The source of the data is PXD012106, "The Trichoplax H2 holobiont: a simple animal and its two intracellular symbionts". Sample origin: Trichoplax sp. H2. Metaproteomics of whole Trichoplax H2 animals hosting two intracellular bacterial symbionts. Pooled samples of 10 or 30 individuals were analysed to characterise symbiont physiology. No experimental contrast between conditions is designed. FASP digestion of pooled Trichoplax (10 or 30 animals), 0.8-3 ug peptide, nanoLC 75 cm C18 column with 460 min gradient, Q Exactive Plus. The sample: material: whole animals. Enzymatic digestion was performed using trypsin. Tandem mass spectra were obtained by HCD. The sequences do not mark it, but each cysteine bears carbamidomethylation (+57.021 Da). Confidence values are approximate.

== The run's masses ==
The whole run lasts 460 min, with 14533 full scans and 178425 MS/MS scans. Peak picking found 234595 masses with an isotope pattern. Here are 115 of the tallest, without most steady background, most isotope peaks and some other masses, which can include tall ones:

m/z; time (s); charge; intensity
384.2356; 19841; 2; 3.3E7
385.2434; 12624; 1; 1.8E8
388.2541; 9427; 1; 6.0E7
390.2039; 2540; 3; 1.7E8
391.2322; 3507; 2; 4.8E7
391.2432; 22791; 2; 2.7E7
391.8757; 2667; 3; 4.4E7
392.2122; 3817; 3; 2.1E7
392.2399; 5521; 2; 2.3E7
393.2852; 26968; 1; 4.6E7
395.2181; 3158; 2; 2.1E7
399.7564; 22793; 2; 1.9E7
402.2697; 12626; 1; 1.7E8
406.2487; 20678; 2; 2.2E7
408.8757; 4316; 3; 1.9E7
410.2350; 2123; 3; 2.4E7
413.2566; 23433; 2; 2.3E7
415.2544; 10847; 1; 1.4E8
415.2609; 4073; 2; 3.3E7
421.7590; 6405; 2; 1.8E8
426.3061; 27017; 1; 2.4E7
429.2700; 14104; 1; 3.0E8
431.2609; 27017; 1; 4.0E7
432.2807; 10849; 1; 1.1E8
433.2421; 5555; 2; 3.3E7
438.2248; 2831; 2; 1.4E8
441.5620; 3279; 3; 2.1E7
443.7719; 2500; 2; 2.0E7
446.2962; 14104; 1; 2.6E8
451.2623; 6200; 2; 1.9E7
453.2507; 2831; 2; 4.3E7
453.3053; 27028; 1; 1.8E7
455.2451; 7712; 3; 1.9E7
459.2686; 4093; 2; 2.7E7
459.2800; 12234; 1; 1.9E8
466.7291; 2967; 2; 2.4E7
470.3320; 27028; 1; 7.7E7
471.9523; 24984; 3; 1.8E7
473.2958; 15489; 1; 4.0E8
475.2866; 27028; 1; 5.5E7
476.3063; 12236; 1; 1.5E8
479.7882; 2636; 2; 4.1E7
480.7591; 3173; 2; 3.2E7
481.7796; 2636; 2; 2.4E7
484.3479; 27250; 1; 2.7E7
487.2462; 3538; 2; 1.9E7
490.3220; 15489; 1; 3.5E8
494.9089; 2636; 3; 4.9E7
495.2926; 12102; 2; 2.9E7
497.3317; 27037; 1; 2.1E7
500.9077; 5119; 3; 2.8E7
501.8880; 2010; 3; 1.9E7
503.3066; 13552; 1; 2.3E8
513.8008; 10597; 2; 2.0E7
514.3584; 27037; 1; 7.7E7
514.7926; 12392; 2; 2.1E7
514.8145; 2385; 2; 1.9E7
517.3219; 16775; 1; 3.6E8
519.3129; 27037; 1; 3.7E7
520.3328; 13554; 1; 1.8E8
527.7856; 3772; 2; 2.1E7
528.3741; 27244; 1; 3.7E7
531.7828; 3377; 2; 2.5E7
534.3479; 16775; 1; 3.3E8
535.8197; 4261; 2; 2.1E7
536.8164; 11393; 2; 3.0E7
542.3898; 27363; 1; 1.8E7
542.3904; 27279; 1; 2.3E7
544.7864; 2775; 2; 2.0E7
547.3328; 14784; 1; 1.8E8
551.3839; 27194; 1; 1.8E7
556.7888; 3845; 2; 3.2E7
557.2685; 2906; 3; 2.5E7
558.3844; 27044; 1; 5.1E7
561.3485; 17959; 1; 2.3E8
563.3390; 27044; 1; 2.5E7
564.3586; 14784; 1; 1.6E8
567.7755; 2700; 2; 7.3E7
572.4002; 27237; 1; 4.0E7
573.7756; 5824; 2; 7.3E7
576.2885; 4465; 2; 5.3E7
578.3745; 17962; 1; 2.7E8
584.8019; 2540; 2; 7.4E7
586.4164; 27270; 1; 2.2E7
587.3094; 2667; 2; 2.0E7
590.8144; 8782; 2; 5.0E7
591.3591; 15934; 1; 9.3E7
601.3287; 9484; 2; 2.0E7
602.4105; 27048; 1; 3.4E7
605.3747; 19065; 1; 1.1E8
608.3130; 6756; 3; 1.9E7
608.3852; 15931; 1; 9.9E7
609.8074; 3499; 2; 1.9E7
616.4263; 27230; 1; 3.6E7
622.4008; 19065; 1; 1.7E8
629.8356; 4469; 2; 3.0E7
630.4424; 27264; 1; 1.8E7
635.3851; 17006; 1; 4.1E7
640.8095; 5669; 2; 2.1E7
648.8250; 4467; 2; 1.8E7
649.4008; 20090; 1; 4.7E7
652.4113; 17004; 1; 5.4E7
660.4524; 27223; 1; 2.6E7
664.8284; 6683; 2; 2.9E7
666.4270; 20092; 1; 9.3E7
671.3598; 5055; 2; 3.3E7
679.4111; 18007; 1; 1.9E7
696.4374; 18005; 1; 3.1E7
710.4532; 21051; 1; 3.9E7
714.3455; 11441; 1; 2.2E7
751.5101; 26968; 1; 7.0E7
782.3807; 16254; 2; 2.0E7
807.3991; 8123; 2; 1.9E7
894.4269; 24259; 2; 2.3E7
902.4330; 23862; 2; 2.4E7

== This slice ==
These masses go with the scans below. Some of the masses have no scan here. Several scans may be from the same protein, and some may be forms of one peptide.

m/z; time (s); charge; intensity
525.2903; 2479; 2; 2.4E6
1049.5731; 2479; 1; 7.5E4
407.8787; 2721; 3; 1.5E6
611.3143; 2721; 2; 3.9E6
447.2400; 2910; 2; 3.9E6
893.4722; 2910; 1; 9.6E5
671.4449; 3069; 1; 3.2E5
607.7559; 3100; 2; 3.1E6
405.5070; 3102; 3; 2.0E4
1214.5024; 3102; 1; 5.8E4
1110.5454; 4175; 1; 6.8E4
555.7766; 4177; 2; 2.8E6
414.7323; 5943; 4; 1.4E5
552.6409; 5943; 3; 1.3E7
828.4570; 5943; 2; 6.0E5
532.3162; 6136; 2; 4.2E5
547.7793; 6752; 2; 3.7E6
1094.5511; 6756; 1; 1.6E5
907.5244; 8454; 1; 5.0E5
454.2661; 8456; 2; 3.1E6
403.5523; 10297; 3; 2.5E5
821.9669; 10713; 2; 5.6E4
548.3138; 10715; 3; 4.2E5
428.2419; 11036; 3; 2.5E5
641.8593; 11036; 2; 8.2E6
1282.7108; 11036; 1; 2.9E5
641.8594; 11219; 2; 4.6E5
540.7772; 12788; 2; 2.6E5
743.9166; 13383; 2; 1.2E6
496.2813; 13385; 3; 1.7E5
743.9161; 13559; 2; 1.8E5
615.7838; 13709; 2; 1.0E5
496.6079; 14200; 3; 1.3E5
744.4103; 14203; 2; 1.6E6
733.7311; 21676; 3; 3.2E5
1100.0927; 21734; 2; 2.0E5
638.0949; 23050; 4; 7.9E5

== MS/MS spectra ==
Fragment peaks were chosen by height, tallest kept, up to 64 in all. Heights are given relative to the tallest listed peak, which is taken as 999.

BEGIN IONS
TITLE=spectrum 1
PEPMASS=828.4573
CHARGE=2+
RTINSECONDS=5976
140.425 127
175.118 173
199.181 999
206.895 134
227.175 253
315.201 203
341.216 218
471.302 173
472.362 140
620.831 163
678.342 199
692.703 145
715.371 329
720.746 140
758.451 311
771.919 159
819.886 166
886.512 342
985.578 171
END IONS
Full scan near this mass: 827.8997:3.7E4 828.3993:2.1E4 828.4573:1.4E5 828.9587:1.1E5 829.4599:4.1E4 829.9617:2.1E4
Peptide: IINSNEVQSSIRPAK
Match probability: 0.99
Other candidates: none
Peak assignments: 199.181 [a2], 227.175 [b2], 315.201 [y3], 341.216 [b3], 471.302 [y4], 715.371 [y13++], 758.451 [y7], 771.919 [y14++], 886.512 [y8], 985.578 [y9]

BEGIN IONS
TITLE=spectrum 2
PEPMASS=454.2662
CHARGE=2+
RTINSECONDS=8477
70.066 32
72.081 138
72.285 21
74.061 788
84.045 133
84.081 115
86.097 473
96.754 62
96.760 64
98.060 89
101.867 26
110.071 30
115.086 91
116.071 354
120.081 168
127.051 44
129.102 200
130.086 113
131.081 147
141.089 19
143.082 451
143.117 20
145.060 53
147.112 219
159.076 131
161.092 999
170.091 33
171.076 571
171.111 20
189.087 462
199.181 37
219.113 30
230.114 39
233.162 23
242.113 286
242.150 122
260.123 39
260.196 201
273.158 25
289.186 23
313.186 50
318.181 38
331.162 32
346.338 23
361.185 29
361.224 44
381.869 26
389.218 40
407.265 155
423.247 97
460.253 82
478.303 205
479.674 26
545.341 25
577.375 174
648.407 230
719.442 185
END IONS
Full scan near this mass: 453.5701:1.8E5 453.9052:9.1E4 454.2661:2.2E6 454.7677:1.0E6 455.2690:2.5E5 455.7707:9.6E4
Peptide: TSAAVAFLK
Match probability: 0.99
Other candidates: none
Peak assignments: 72.081 [imm V], 74.061 [a1], 84.081 [imm K-NH3], 86.097 [imm L/I], 115.086 [internal AA-CO], 120.081 [imm F], 129.102 [y1-H2O], 130.086 [y1-NH3], 131.081 [internal SA-CO], 143.082 [internal AA], 143.117 [internal AV-CO], 147.112 [y1], 159.076 [internal SA], 161.092 [a2], 171.076 [b2-H2O], 171.111 [internal AV], 189.087 [b2], 219.113 [internal AF], 230.114 [internal SAA], 242.113 [b3-H2O], 242.150 [internal AAV], 260.123 [b3], 260.196 [y2], 289.186 [y5++], 313.186 [internal AAVA], 318.181 [internal VAF], 331.162 [b4], 389.218 [internal AVAF], 407.265 [y3], 478.303 [y4], 577.375 [y5], 648.407 [y6], 719.442 [y7]

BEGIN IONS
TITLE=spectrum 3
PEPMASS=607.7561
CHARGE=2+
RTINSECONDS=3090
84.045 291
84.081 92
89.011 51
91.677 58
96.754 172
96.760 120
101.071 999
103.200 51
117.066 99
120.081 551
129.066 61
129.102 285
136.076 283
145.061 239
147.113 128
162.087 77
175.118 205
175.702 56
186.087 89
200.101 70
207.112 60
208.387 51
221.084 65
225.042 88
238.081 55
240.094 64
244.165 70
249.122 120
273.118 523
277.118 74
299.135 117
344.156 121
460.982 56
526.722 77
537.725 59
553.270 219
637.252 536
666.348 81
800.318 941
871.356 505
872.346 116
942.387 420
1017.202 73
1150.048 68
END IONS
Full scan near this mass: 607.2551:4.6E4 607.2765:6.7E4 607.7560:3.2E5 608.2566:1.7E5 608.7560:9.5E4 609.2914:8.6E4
Peptide: SGQAAYGNMCR
Match probability: 0.99
Other candidates: none
Peak assignments: 84.045 [imm Q-NH3], 101.071 [imm Q], 117.066 [a2], 136.076 [imm Y], 145.061 [b2], 175.118 [y1], 186.087 [internal GQ], 200.101 [internal QA], 273.118 [b3], 344.156 [b4], 637.252 [y5], 800.318 [y6], 871.356 [y7], 942.387 [y8]

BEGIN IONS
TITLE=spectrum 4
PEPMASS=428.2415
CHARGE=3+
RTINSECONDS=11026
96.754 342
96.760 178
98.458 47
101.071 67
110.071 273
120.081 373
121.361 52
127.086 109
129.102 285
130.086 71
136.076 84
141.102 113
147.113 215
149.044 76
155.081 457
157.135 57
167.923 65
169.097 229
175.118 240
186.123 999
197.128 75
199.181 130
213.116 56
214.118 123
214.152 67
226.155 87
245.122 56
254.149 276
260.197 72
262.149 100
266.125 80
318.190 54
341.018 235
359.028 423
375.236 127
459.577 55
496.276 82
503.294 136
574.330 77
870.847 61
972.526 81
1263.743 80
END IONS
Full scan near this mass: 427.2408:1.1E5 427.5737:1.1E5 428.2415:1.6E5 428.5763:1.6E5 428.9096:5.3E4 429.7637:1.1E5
Peptide: NVPGVELAQISR
Match probability: 0.99
Other candidates: none
Peak assignments: 101.071 [imm Q], 175.118 [y1], 186.123 [a2], 214.118 [b2], 245.122 [y2-NH3], 254.149 [internal VPG], 262.149 [y2], 375.236 [y3], 496.276 [internal PGVEL], 503.294 [y4], 574.330 [y5]

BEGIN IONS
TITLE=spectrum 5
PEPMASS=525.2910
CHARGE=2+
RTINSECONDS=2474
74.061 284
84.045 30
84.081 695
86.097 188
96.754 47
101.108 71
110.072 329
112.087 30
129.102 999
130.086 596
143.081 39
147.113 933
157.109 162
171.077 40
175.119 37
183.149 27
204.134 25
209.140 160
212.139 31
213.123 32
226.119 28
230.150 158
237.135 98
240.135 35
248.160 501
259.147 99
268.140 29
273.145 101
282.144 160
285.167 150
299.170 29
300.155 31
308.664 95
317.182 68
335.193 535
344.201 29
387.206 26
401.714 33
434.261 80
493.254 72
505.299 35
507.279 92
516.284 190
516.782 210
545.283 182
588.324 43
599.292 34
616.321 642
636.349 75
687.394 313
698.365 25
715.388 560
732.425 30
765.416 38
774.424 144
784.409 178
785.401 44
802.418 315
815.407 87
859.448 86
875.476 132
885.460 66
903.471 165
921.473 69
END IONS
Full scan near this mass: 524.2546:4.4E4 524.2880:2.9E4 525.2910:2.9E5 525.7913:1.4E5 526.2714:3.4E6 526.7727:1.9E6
Peptide: RQPYAVSTK
Match probability: 0.99
Other candidates: none
Peak assignments: 74.061 [imm T], 84.045 [imm Q-NH3], 84.081 [imm K-NH3], 101.108 [imm K], 112.087 [imm R-NH3], 129.102 [y1-H2O], 130.086 [y1-NH3], 147.113 [y1], 226.119 [internal QP], 230.150 [y2-H2O], 248.160 [y2], 268.140 [b2-NH3], 273.145 [b4++], 285.167 [b2], 308.664 [b5++], 317.182 [y3-H2O], 335.193 [y3], 401.714 [b7++], 434.261 [y4], 505.299 [y5], 516.284 [prec-H2O++], 516.782 [prec-NH3++], 545.283 [b4], 588.324 [a5], 599.292 [b5-NH3], 616.321 [b5], 687.394 [a6], 698.365 [b6-NH3], 715.388 [b6], 765.416 [y7], 774.424 [a7], 784.409 [b7-H2O], 785.401 [b7-NH3], 802.418 [b7], 875.476 [a8], 885.460 [b8-H2O], 903.471 [b8]

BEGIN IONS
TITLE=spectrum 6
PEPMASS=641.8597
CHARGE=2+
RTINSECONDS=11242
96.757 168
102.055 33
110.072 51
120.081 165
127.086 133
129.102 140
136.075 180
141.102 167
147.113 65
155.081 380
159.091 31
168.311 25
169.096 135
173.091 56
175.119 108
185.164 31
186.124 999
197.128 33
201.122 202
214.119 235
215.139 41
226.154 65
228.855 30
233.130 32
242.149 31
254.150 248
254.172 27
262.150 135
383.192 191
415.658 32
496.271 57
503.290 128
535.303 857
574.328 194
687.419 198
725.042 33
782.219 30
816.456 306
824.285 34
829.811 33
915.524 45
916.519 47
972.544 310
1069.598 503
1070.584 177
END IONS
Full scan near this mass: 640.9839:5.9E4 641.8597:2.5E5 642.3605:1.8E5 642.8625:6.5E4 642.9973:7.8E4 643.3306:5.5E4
The same neutral mass as scan 4, in a different charge state, but 4 min later. Recurring here: scan 4's b2, y1, y2, y4 and y5.
Peptide: NVPGVELAQISR
Match probability: 0.99
Other candidates: none
Peak assignments: 102.055 [imm E], 127.086 [internal PG-CO], 155.081 [internal PG], 175.119 [y1], 186.124 [a2], 197.128 [internal VP], 201.122 [internal IS], 214.119 [b2], 242.149 [internal QI], 254.150 [internal VPG], 262.150 [y2], 383.192 [internal PGVE], 503.290 [y4], 535.303 [y10++], 574.328 [y5], 687.419 [y6], 816.456 [y7], 915.524 [y8], 916.519 [y8 isotope], 972.544 [y9], 1069.598 [y10]

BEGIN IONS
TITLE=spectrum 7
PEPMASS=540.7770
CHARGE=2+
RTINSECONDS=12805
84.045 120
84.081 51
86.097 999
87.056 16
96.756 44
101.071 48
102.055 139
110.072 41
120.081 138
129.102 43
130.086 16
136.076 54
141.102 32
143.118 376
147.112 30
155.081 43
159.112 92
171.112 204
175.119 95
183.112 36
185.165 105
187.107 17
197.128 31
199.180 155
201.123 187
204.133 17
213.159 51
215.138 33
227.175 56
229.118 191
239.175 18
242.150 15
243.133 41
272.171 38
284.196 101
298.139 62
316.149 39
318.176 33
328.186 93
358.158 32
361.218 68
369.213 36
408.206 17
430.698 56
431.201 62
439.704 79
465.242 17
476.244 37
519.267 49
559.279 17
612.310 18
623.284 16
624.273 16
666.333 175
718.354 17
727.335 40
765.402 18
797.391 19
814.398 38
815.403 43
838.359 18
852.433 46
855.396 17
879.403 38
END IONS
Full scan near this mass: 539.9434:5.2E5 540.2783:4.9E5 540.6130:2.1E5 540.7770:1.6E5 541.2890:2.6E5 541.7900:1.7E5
Peptide: LDSVFGTWR
Match probability: 0.99
Other candidates: none
Peak assignments: 86.097 [imm L/I], 120.081 [imm F], 159.112 [internal SV-CO], 175.119 [y1], 187.107 [internal SV], 201.123 [a2], 229.118 [b2], 298.139 [b3-H2O], 316.149 [b3], 519.267 [y4], 666.333 [y5], 765.402 [y6], 852.433 [y7]
Further peaks fit a co-eluting peptide: AVLVDLEPGTM[Oxidation]DSVR (3+), giving 171.112 [b2], 284.196 [b3], 361.218 [y3], 476.244 [y4], 623.284 [y5]

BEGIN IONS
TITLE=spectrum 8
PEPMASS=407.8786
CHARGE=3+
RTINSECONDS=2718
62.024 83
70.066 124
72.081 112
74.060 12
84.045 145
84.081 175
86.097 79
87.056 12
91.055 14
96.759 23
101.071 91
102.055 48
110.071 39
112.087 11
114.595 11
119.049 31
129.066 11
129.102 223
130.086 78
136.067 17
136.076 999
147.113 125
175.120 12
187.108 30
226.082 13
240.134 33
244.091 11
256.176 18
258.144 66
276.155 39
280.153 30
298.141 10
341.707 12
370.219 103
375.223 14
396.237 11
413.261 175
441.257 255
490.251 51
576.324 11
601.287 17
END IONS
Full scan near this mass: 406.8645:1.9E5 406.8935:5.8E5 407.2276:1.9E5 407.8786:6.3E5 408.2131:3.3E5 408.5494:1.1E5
Peptide: RVNAYQDVEK
Match probability: 0.99
Other candidates: none
Peak assignments: 72.081 [imm V], 74.060 [y1++], 84.045 [imm E-H2O], 84.081 [imm K-NH3], 87.056 [imm N], 101.071 [imm Q], 102.055 [imm E], 112.087 [imm R-NH3], 129.102 [y1-H2O], 130.086 [y1-NH3], 136.076 [imm Y], 147.113 [y1], 244.091 [internal QD], 256.176 [b2], 258.144 [y2-H2O], 276.155 [y2], 370.219 [b3], 375.223 [y3], 413.261 [a4], 441.257 [b4], 490.251 [y4], 601.287 [y5-NH3]

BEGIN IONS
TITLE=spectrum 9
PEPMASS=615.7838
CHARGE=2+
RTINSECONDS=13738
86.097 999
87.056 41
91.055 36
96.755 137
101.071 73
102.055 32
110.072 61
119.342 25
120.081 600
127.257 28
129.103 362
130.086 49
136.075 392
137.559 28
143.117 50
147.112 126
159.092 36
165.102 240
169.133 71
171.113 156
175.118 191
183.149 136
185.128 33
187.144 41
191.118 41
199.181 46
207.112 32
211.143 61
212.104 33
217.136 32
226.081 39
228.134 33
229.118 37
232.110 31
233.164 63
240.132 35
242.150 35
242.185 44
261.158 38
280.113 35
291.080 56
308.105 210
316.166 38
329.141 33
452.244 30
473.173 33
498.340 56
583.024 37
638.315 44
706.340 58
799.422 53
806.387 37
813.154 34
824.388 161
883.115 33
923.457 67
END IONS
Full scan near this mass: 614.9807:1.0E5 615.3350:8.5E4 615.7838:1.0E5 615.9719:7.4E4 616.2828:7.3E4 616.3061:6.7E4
Peptide: FCVWGESAFK
Match probability: 0.99
Other candidates: none
Peak assignments: 102.055 [imm E], 120.081 [imm F], 129.103 [y1-H2O], 130.086 [y1-NH3], 147.112 [y1], 159.092 [imm W], 280.113 [a2], 308.105 [b2], 452.244 [y4], 638.315 [y6], 806.387 [y7-H2O], 824.388 [y7], 923.457 [y8]

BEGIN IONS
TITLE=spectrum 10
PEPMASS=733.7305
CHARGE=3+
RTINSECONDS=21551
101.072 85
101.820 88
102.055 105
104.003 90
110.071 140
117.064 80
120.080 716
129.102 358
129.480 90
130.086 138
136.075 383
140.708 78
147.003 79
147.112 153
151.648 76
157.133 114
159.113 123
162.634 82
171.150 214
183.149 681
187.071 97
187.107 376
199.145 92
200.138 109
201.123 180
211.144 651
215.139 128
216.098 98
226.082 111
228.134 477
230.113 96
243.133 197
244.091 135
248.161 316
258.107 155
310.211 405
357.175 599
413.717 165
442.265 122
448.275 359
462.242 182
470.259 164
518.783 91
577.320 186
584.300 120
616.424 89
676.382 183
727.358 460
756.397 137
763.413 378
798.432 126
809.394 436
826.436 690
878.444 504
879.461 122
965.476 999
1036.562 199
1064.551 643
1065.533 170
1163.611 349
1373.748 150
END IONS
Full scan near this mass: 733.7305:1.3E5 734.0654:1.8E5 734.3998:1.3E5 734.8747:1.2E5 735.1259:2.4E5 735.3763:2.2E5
Peptide: IENIQEVPLVVSDSVESITK
Match probability: 0.99
Other candidates: none
Peak assignments: 101.072 [imm Q], 102.055 [imm E], 129.102 [y1-H2O], 130.086 [y1-NH3], 147.112 [y1], 159.113 [internal VS-CO], 171.150 [internal VV-CO], 183.149 [internal PL-CO], 187.107 [internal VS], 199.145 [internal VV], 200.138 [internal NI-CO], 201.123 [internal SI], 211.144 [internal PL], 215.139 [a2], 216.098 [internal EN-CO], 226.082 [internal EN-H2O], 228.134 [internal NI], 230.113 [internal QE-CO], 243.133 [b2], 244.091 [internal EN], 248.161 [y2], 258.107 [internal QE], 310.211 [internal VPL], 357.175 [b3], 442.265 [a4], 448.275 [y4], 470.259 [b4], 577.320 [y5], 676.382 [y6], 727.358 [b6], 763.413 [y7], 798.432 [a7], 809.394 [b7-NH3], 826.436 [b7], 878.444 [y8], 965.476 [y9], 1036.562 [b9], 1064.551 [y10], 1163.611 [y11], 1373.748 [y13]

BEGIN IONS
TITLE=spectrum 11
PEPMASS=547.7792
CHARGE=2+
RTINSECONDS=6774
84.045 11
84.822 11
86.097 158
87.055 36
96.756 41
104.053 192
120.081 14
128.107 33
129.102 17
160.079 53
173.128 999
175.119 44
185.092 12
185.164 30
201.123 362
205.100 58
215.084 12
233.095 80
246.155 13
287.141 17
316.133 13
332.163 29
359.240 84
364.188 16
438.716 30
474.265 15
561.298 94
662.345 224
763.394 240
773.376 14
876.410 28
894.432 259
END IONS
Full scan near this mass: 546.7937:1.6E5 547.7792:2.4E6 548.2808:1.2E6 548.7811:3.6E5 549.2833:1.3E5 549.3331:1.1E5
Peptide: SIMTTSDIAR
Match probability: 0.99
Other candidates: none
Peak assignments: 86.097 [imm L/I], 104.053 [imm M], 173.128 [a2], 175.119 [y1], 201.123 [b2], 205.100 [internal MT-CO], 215.084 [internal MT-H2O], 233.095 [internal MT], 246.155 [y2], 332.163 [b3], 359.240 [y3], 438.716 [y8-H2O++], 474.265 [y4], 561.298 [y5], 662.345 [y6], 763.394 [y7], 894.432 [y8]

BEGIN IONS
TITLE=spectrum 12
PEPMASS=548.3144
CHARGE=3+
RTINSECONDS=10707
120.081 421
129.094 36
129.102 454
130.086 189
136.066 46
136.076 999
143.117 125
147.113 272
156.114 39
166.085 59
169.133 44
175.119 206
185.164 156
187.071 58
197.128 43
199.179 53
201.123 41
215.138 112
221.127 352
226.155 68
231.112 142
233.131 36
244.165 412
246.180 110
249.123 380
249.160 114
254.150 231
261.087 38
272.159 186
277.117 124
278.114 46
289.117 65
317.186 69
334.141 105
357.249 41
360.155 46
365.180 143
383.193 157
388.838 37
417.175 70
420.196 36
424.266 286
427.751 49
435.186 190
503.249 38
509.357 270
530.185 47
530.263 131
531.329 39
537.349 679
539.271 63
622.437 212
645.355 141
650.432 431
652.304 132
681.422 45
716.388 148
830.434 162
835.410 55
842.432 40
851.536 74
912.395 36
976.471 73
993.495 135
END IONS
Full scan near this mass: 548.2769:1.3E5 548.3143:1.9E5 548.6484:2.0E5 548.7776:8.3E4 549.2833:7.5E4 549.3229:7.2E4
Peptide: RGPLIIYNADNGIVK
Match probability: 0.99
Other candidates: none
Peak assignments: 129.102 [y1-H2O], 130.086 [y1-NH3], 136.076 [imm Y], 147.113 [y1], 246.180 [y2], 424.266 [b4], 509.357 [a5], 537.349 [b5], 622.437 [a6], 645.355 [y6], 650.432 [b6], 716.388 [y7], 830.434 [y8], 976.471 [y9-NH3], 993.495 [y9]

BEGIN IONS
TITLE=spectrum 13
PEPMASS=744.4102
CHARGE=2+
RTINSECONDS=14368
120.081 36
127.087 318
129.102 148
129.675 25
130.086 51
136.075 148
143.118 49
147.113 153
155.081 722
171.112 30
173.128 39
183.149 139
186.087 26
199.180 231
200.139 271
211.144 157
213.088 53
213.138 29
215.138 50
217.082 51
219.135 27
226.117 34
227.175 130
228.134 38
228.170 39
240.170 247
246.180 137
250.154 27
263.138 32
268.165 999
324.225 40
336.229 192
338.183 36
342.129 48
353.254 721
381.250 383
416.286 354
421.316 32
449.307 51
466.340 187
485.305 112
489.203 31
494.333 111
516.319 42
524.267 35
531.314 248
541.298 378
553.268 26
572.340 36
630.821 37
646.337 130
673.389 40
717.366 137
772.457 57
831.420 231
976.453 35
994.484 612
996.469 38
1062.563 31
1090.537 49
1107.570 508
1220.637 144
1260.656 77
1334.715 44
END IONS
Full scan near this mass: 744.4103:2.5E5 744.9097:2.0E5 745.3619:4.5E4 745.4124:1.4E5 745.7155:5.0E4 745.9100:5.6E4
Peptide: GPLIIYNADN[Deamidated]GIVK
Match probability: 0.99
Other candidates: none
Peak assignments: 127.087 [a2], 129.102 [y1-H2O], 130.086 [y1-NH3], 136.075 [imm Y], 143.118 [internal GI-CO], 147.113 [y1], 155.081 [b2], 171.112 [internal GI], 183.149 [internal PL-CO], 186.087 [internal NA], 199.180 [internal LI-CO], 211.144 [internal PL], 227.175 [internal LI], 228.170 [y2-H2O], 240.170 [a3], 246.180 [y2], 250.154 [b3-H2O], 268.165 [b3], 324.225 [internal PLI], 353.254 [a4], 381.250 [b4], 416.286 [y4], 466.340 [a5], 494.333 [b5], 531.314 [y5], 646.337 [y6], 831.420 [y8], 994.484 [y9], 1090.537 [y10-NH3], 1107.570 [y10]

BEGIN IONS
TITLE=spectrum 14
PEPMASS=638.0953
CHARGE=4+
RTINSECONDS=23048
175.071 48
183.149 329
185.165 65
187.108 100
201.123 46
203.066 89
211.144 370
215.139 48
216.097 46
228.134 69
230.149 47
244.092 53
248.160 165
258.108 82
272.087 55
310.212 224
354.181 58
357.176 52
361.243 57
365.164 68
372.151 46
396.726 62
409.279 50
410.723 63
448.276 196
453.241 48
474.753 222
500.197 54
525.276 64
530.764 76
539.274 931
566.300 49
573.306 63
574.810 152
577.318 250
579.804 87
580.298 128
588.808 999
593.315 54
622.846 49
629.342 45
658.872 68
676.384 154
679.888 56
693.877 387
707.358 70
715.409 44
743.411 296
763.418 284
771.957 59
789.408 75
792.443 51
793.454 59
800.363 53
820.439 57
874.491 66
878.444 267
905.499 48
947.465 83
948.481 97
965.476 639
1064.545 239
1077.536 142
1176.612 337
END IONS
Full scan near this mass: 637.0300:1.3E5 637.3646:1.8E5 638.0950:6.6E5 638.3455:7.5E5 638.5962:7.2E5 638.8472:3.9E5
Compared with scan 10, the neutral mass is about 350.18 Da heavier. The peaks in common include scan 10's y2, y4, y5, y6, y7, y8, y9 and y10. Moved by the same mass: scan 10's b2 to 593.315 (b5 here), b3 to 707.358 (b6 here), b4 to 820.439 (b7 here), b6 to 1077.536 (b9 here), b7 to 1176.612 (b10 here).
Peptide: GHRIENIQEVPLVVSDSVESITK
Match probability: 0.99
Other candidates: none
Peak assignments: 175.071 [internal SD-CO], 183.149 [internal PL-CO], 187.108 [internal VS], 201.123 [internal SI], 203.066 [internal SD], 211.144 [internal PL], 215.139 [internal IT], 216.097 [internal EN-CO], 228.134 [internal NI], 230.149 [y2-H2O], 244.092 [internal EN], 248.160 [y2], 258.108 [internal QE], 310.212 [internal VPL], 354.181 [b6++], 357.176 [internal IEN], 361.243 [y3], 409.279 [internal VPLV], 410.723 [b7++], 448.276 [y4], 474.753 [b8++], 530.764 [b9-NH3++], 539.274 [b9++], 573.306 [y11-H2O++], 577.318 [y5], 579.804 [b10-H2O++], 580.298 [b10-NH3++], 588.808 [b10++], 593.315 [b5], 676.384 [y6], 693.877 [b12++], 707.358 [b6], 743.411 [b13++], 763.418 [y7], 792.443 [a7], 820.439 [b7], 878.444 [y8], 947.465 [y9-H2O], 965.476 [y9], 1064.545 [y10], 1077.536 [b9], 1176.612 [b10]

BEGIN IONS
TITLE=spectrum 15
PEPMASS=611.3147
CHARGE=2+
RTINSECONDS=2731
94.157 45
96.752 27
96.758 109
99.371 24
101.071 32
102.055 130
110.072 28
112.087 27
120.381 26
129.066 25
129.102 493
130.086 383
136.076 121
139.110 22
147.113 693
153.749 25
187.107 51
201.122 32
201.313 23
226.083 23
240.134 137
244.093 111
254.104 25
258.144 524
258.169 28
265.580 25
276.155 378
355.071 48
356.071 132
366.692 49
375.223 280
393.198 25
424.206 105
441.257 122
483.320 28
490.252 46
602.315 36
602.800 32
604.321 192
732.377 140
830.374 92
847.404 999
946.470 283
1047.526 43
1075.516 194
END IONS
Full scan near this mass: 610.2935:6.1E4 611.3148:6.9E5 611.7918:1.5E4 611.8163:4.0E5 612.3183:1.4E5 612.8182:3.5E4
Same neutral mass as scan 8, at another charge and at about the same time. Shared peaks include that scan's b4, y1, y2, y3 and y4.
Peptide: RVNAYQDVEK
Match probability: 0.99
Other candidates: none
Peak assignments: 101.071 [imm Q], 102.055 [imm E], 112.087 [imm R-NH3], 129.102 [y1-H2O], 130.086 [y1-NH3], 136.076 [imm Y], 147.113 [y1], 244.093 [internal QD], 258.144 [y2-H2O], 276.155 [y2], 366.692 [b6++], 375.223 [y3], 424.206 [b7++], 441.257 [b4], 490.252 [y4], 602.800 [prec-NH3++], 604.321 [b5], 732.377 [b6], 830.374 [b7-NH3], 847.404 [b7], 946.470 [b8], 1047.526 [a9], 1075.516 [b9]

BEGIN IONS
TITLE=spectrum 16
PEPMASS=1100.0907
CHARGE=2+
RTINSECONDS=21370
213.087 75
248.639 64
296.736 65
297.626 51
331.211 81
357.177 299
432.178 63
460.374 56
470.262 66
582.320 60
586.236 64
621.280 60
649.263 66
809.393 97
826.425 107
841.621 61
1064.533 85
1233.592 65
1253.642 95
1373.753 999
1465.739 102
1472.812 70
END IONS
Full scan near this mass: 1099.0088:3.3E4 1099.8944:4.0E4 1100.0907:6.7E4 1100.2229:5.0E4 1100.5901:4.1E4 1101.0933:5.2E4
The same neutral mass as scan 10, in a different charge state, but 3 min earlier. Recurring here: scan 10's b3, b4, b7, y10 and y13.
Peptide: IENIQEVPLVVSDSVESITK
Match probability: 0.90
Other candidates: none
Peak assignments: 357.177 [b3], 470.262 [b4], 582.320 [y11++], 809.393 [b7-NH3], 826.425 [b7], 1064.533 [y10], 1373.753 [y13], 1472.812 [y14]

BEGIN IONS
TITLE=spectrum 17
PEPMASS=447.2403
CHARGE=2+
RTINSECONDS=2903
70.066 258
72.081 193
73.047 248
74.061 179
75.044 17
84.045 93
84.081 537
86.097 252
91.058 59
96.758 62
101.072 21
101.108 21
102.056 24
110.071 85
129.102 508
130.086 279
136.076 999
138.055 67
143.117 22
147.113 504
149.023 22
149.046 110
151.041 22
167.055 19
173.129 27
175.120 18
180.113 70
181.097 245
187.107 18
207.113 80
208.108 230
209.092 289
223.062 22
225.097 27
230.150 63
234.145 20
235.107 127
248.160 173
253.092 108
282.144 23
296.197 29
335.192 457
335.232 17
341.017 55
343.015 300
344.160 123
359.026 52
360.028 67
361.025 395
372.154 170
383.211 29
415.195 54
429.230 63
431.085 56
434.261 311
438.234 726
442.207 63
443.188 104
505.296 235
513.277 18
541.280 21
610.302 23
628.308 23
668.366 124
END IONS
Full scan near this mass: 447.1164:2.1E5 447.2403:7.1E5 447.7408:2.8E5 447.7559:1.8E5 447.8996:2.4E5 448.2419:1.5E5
Against scan 5, this peptide measures about 156.10 Da lighter. Shared peaks include that scan's y1, y2, y3, y4 and y5.
Peptide: QPYAVSTK
Match probability: 0.99
Other candidates: none
Peak assignments: 70.066 [imm P], 72.081 [imm V], 74.061 [imm T], 84.045 [imm Q-NH3], 84.081 [imm K-NH3], 101.072 [a1], 101.108 [imm K], 129.102 [y1-H2O], 130.086 [y1-NH3], 136.076 [imm Y], 147.113 [y1], 187.107 [internal VS], 207.113 [internal YA-CO], 208.108 [b2-H2O], 209.092 [b2-NH3], 230.150 [y2-H2O], 235.107 [internal YA], 248.160 [y2], 335.192 [y3], 372.154 [b3-NH3], 383.211 [y7++], 434.261 [y4], 438.234 [prec-H2O++], 442.207 [b4-H2O], 443.188 [b4-NH3], 505.296 [y5], 541.280 [b5-H2O], 628.308 [b6-H2O], 668.366 [y6]

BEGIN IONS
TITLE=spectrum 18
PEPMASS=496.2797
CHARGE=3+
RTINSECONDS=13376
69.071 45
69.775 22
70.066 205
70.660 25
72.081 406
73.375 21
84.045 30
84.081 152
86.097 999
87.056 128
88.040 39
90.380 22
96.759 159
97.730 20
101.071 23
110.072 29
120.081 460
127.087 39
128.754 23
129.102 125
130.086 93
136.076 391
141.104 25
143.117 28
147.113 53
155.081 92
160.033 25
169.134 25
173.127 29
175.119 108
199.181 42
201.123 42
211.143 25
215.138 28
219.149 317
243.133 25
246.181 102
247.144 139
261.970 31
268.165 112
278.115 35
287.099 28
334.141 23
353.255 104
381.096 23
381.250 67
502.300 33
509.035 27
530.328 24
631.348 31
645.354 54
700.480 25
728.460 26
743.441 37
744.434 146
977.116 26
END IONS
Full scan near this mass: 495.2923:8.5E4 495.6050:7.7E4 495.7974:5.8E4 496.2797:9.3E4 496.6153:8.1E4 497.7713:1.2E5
Relative to scan 13, this peptide measures about 0.99 Da lighter. Recurring here: scan 13's b2, b3, b4, y1 and y2. Moved by the same mass: that scan's y5 to 530.328, y6 to 645.354.
Peptide: GPLIIYNADNGIVK
Match probability: 0.99
Other candidates: none
Peak assignments: 70.066 [imm P], 72.081 [imm V], 84.081 [imm K-NH3], 86.097 [imm L/I], 87.056 [imm N], 88.040 [imm D], 127.087 [a2], 129.102 [y1-H2O], 130.086 [y1-NH3], 136.076 [imm Y], 147.113 [y1], 155.081 [b2], 211.143 [internal PL], 246.181 [y2], 268.165 [b3], 278.115 [internal YN], 287.099 [internal DNG], 353.255 [a4], 381.250 [b4], 530.328 [y5], 645.354 [y6]

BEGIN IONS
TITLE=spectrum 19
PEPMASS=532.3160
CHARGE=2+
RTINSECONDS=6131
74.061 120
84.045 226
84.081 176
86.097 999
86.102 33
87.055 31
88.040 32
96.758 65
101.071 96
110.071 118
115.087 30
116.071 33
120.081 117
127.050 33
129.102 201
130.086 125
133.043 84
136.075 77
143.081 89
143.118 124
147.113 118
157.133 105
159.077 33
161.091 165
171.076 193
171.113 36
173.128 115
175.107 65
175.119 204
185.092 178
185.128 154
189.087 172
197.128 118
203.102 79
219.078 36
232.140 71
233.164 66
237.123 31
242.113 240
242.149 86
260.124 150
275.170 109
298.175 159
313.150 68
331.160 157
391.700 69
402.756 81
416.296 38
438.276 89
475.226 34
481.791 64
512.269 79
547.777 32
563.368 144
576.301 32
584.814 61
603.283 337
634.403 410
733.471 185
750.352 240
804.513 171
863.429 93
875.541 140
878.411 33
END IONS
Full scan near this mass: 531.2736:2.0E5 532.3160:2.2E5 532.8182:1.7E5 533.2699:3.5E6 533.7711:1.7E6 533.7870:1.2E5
Against scan 2, the neutral mass is about 156.10 Da heavier. The peaks in common include scan 2's b2, b3 and b4. Shifted by that mass: that scan's y2 to 416.296 (y3 here), y3 to 563.368 (y4 here), y4 to 634.403 (y5 here), y5 to 733.471 (y6 here), y6 to 804.513 (y7 here).
Peptide: TSAAVAFLKR
Match probability: 0.99
Other candidates: none
Peak assignments: 74.061 [a1], 84.081 [imm K-NH3], 86.097 [imm L/I], 115.087 [internal AA-CO], 120.081 [imm F], 143.081 [internal AA], 143.118 [internal AV-CO], 159.077 [internal SA], 161.091 [a2], 171.076 [b2-H2O], 171.113 [internal AV], 175.119 [y1], 189.087 [b2], 242.113 [b3-H2O], 242.149 [internal AAV], 260.124 [b3], 313.150 [b4-H2O], 331.160 [b4], 402.756 [y7++], 416.296 [y3], 438.276 [y8++], 481.791 [y9++], 563.368 [y4], 634.403 [y5], 733.471 [y6], 804.513 [y7], 875.541 [y8]

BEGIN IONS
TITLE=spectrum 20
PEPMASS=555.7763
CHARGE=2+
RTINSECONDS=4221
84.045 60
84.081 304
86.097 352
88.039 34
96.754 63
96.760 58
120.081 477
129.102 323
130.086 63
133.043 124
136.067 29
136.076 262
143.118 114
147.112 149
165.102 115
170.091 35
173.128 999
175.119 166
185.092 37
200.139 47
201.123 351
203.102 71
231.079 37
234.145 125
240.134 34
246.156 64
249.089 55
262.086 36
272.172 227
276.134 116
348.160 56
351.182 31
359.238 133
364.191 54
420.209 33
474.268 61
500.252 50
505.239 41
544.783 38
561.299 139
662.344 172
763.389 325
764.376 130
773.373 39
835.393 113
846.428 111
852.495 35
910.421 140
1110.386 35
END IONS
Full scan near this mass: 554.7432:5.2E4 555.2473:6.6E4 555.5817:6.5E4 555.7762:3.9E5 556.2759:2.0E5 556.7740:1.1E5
Compared with scan 11, this peptide measures about 15.99 Da heavier. Shared peaks include that scan's b2, y1, y2, y3, y4, y5, y6 and y7. Moved by the same mass: scan 11's b3 to 348.160, y8 to 910.421.
Peptide: SIM[Oxidation]TTSDIAR
Match probability: 0.99
Other candidates: none
Peak assignments: 86.097 [imm L/I], 88.039 [imm D], 173.128 [a2], 175.119 [y1], 185.092 [internal TT-H2O], 201.123 [b2], 203.102 [internal TT], 231.079 [internal M[Oxidation]T-H2O], 246.156 [y2], 249.089 [internal M[Oxidation]T], 348.160 [b3], 359.238 [y3], 474.268 [y4], 561.299 [y5], 662.344 [y6], 763.389 [y7], 846.428 [y8-CH4SO], 910.421 [y8]

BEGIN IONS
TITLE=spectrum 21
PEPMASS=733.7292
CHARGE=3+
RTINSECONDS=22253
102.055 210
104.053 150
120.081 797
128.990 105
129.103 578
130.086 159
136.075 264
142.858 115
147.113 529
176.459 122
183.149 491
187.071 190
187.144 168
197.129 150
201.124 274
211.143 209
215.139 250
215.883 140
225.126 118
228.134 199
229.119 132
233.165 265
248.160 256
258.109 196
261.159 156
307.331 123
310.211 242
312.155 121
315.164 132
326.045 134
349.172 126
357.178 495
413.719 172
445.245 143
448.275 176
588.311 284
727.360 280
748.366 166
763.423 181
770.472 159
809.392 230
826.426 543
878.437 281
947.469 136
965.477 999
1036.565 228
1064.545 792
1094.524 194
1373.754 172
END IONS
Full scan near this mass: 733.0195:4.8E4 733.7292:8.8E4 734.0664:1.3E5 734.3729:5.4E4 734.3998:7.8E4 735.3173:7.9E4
The same neutral mass as scan 16, in a different charge state, but 15 min later. Recurring here: scan 16's b3, b7, y10 and y13.
Peptide: IENIQEVPLVVSDSVESITK
Match probability: 0.99
Other candidates: none
Peak assignments: 102.055 [imm E], 129.103 [y1-H2O], 130.086 [y1-NH3], 147.113 [y1], 183.149 [internal PL-CO], 197.129 [internal VP], 201.124 [internal SI], 211.143 [internal PL], 215.139 [a2], 225.126 [b2-H2O], 228.134 [internal NI], 229.119 [internal EV], 248.160 [y2], 258.109 [internal QE], 310.211 [internal VPL], 357.178 [b3], 448.275 [y4], 727.360 [b6], 763.423 [y7], 809.392 [b7-NH3], 826.426 [b7], 878.437 [y8], 947.469 [y9-H2O], 965.477 [y9], 1036.565 [b9], 1064.545 [y10], 1373.754 [y13]

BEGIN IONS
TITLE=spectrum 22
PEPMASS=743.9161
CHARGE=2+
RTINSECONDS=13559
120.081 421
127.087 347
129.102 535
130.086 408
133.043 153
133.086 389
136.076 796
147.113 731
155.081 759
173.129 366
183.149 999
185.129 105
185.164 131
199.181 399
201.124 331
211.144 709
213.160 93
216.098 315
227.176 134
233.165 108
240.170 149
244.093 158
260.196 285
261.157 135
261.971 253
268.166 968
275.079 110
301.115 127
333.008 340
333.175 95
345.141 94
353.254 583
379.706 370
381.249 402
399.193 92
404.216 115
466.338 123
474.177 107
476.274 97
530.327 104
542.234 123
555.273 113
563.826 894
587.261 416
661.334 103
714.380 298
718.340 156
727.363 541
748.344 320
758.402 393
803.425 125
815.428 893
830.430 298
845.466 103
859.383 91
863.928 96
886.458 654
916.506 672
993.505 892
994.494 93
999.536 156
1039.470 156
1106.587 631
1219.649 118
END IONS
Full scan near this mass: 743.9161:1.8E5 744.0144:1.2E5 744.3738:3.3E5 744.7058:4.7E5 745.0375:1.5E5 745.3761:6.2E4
The same neutral mass as scan 18, in a different charge state, but 3 min later. Shared peaks include that scan's b2, b3, b4, y1 and y5.
Peptide: GPLIIYNADNGIVK
Match probability: 0.99
Other candidates: none
Peak assignments: 127.087 [a2], 129.102 [y1-H2O], 130.086 [y1-NH3], 136.076 [imm Y], 147.113 [y1], 155.081 [b2], 240.170 [a3], 268.166 [b3], 301.115 [internal NAD], 353.254 [a4], 381.249 [b4], 530.327 [y5], 830.430 [y8], 993.505 [y9], 1106.587 [y10], 1219.649 [y11]

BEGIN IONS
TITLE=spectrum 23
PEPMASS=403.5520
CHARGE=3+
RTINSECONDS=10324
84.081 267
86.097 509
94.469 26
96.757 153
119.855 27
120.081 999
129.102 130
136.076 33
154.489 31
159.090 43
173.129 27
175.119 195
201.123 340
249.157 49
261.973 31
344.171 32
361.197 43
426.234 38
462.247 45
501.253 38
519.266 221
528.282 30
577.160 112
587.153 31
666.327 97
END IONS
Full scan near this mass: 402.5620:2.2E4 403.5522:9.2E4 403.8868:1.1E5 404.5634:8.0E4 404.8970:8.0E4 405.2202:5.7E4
Relative to scan 7, this peptide measures about 128.09 Da heavier. The peaks in common include that scan's y1, y4 and y5.
Peptide: KLDSVFGTWR
Match probability: 0.99
Other candidates: none
Peak assignments: 84.081 [imm K-NH3], 86.097 [imm L/I], 120.081 [imm F], 159.090 [imm W], 175.119 [y1], 344.171 [y2-NH3], 361.197 [y2], 426.234 [b4-H2O], 462.247 [y3], 501.253 [y4-H2O], 519.266 [y4], 666.327 [y5]

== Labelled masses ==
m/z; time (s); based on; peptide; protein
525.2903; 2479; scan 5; RQPYAVSTK; Large ribosomal subunit protein uL4 C-terminal domain-containing protein (B3RZ62)
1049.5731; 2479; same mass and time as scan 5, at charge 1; RQPYAVSTK; Large ribosomal subunit protein uL4 C-terminal domain-containing protein (B3RZ62)
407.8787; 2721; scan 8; RVNAYQDVEK; Large ribosomal subunit protein uL4 C-terminal domain-containing protein (B3RZ62)
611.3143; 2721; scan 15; RVNAYQDVEK; Large ribosomal subunit protein uL4 C-terminal domain-containing protein (B3RZ62)
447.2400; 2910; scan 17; QPYAVSTK; Large ribosomal subunit protein uL4 C-terminal domain-containing protein (B3RZ62)
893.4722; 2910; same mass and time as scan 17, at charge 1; QPYAVSTK; Large ribosomal subunit protein uL4 C-terminal domain-containing protein (B3RZ62)
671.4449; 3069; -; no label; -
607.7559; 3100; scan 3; SGQAAYGNMCR; Large ribosomal subunit protein uL4 C-terminal domain-containing protein (B3RZ62)
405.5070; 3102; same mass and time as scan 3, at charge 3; SGQAAYGNMCR; Large ribosomal subunit protein uL4 C-terminal domain-containing protein (B3RZ62)
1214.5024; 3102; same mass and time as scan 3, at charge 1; SGQAAYGNMCR; Large ribosomal subunit protein uL4 C-terminal domain-containing protein (B3RZ62)
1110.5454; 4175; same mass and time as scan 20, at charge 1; SIM[Oxidation]TTSDIAR; Large ribosomal subunit protein uL4 C-terminal domain-containing protein (B3RZ62)
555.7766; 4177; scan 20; SIM[Oxidation]TTSDIAR; Large ribosomal subunit protein uL4 C-terminal domain-containing protein (B3RZ62)
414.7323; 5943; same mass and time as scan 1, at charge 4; IINSNEVQSSIRPAK; Large ribosomal subunit protein uL4 C-terminal domain-containing protein (B3RZ62)
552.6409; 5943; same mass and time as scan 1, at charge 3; IINSNEVQSSIRPAK; Large ribosomal subunit protein uL4 C-terminal domain-containing protein (B3RZ62)
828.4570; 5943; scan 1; IINSNEVQSSIRPAK; Large ribosomal subunit protein uL4 C-terminal domain-containing protein (B3RZ62)
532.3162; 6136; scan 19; TSAAVAFLKR; Large ribosomal subunit protein uL4 C-terminal domain-containing protein (B3RZ62)
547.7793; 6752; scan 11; SIMTTSDIAR; Large ribosomal subunit protein uL4 C-terminal domain-containing protein (B3RZ62)
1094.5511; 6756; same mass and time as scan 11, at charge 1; SIMTTSDIAR; Large ribosomal subunit protein uL4 C-terminal domain-containing protein (B3RZ62)
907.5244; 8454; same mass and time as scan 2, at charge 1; TSAAVAFLK; Large ribosomal subunit protein uL4 C-terminal domain-containing protein (B3RZ62)
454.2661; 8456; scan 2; TSAAVAFLK; Large ribosomal subunit protein uL4 C-terminal domain-containing protein (B3RZ62)
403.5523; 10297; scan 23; KLDSVFGTWR; Large ribosomal subunit protein uL4 C-terminal domain-containing protein (B3RZ62)
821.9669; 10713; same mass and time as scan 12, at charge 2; RGPLIIYNADNGIVK; Large ribosomal subunit protein uL4 C-terminal domain-containing protein (B3RZ62)
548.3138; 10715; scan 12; RGPLIIYNADNGIVK; Large ribosomal subunit protein uL4 C-terminal domain-containing protein (B3RZ62)
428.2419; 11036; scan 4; NVPGVELAQISR; Large ribosomal subunit protein uL4 C-terminal domain-containing protein (B3RZ62)
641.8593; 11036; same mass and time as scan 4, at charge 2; NVPGVELAQISR; Large ribosomal subunit protein uL4 C-terminal domain-containing protein (B3RZ62)
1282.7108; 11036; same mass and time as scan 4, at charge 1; NVPGVELAQISR; Large ribosomal subunit protein uL4 C-terminal domain-containing protein (B3RZ62)
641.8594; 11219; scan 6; NVPGVELAQISR; Large ribosomal subunit protein uL4 C-terminal domain-containing protein (B3RZ62)
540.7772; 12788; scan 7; LDSVFGTWR; Large ribosomal subunit protein uL4 C-terminal domain-containing protein (B3RZ62)
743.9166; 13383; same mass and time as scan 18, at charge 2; GPLIIYNADNGIVK; Large ribosomal subunit protein uL4 C-terminal domain-containing protein (B3RZ62)
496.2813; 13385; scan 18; GPLIIYNADNGIVK; Large ribosomal subunit protein uL4 C-terminal domain-containing protein (B3RZ62)
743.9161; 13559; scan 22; GPLIIYNADNGIVK; Large ribosomal subunit protein uL4 C-terminal domain-containing protein (B3RZ62)
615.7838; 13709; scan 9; FCVWGESAFK; Large ribosomal subunit protein uL4 C-terminal domain-containing protein (B3RZ62)
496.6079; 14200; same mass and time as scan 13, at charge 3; GPLIIYNADN[Deamidated]GIVK; Large ribosomal subunit protein uL4 C-terminal domain-containing protein (B3RZ62)
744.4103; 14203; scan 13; GPLIIYNADN[Deamidated]GIVK; Large ribosomal subunit protein uL4 C-terminal domain-containing protein (B3RZ62)
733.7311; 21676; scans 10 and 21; IENIQEVPLVVSDSVESITK; Large ribosomal subunit protein uL4 C-terminal domain-containing protein (B3RZ62)
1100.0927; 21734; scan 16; IENIQEVPLVVSDSVESITK; Large ribosomal subunit protein uL4 C-terminal domain-containing protein (B3RZ62)
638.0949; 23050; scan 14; GHRIENIQEVPLVVSDSVESITK; Large ribosomal subunit protein uL4 C-terminal domain-containing protein (B3RZ62)

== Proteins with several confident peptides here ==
- Scans 1, 2, 3, 4, 5, 6, 7, 8, 9, 10, 11, 12, 13, 14, 15, 16, 17, 18, 19, 20, 21, 22 and 23: 16 peptides of Large ribosomal subunit protein uL4 C-terminal domain-containing protein (TRIADDRAFT_63312, B3RZ62, Trichoplax adhaerens). These scans cover residues 26-34, 64-74, 118-159, 182-196, 200-211, 226-245 and 259-283 of its 349 residues.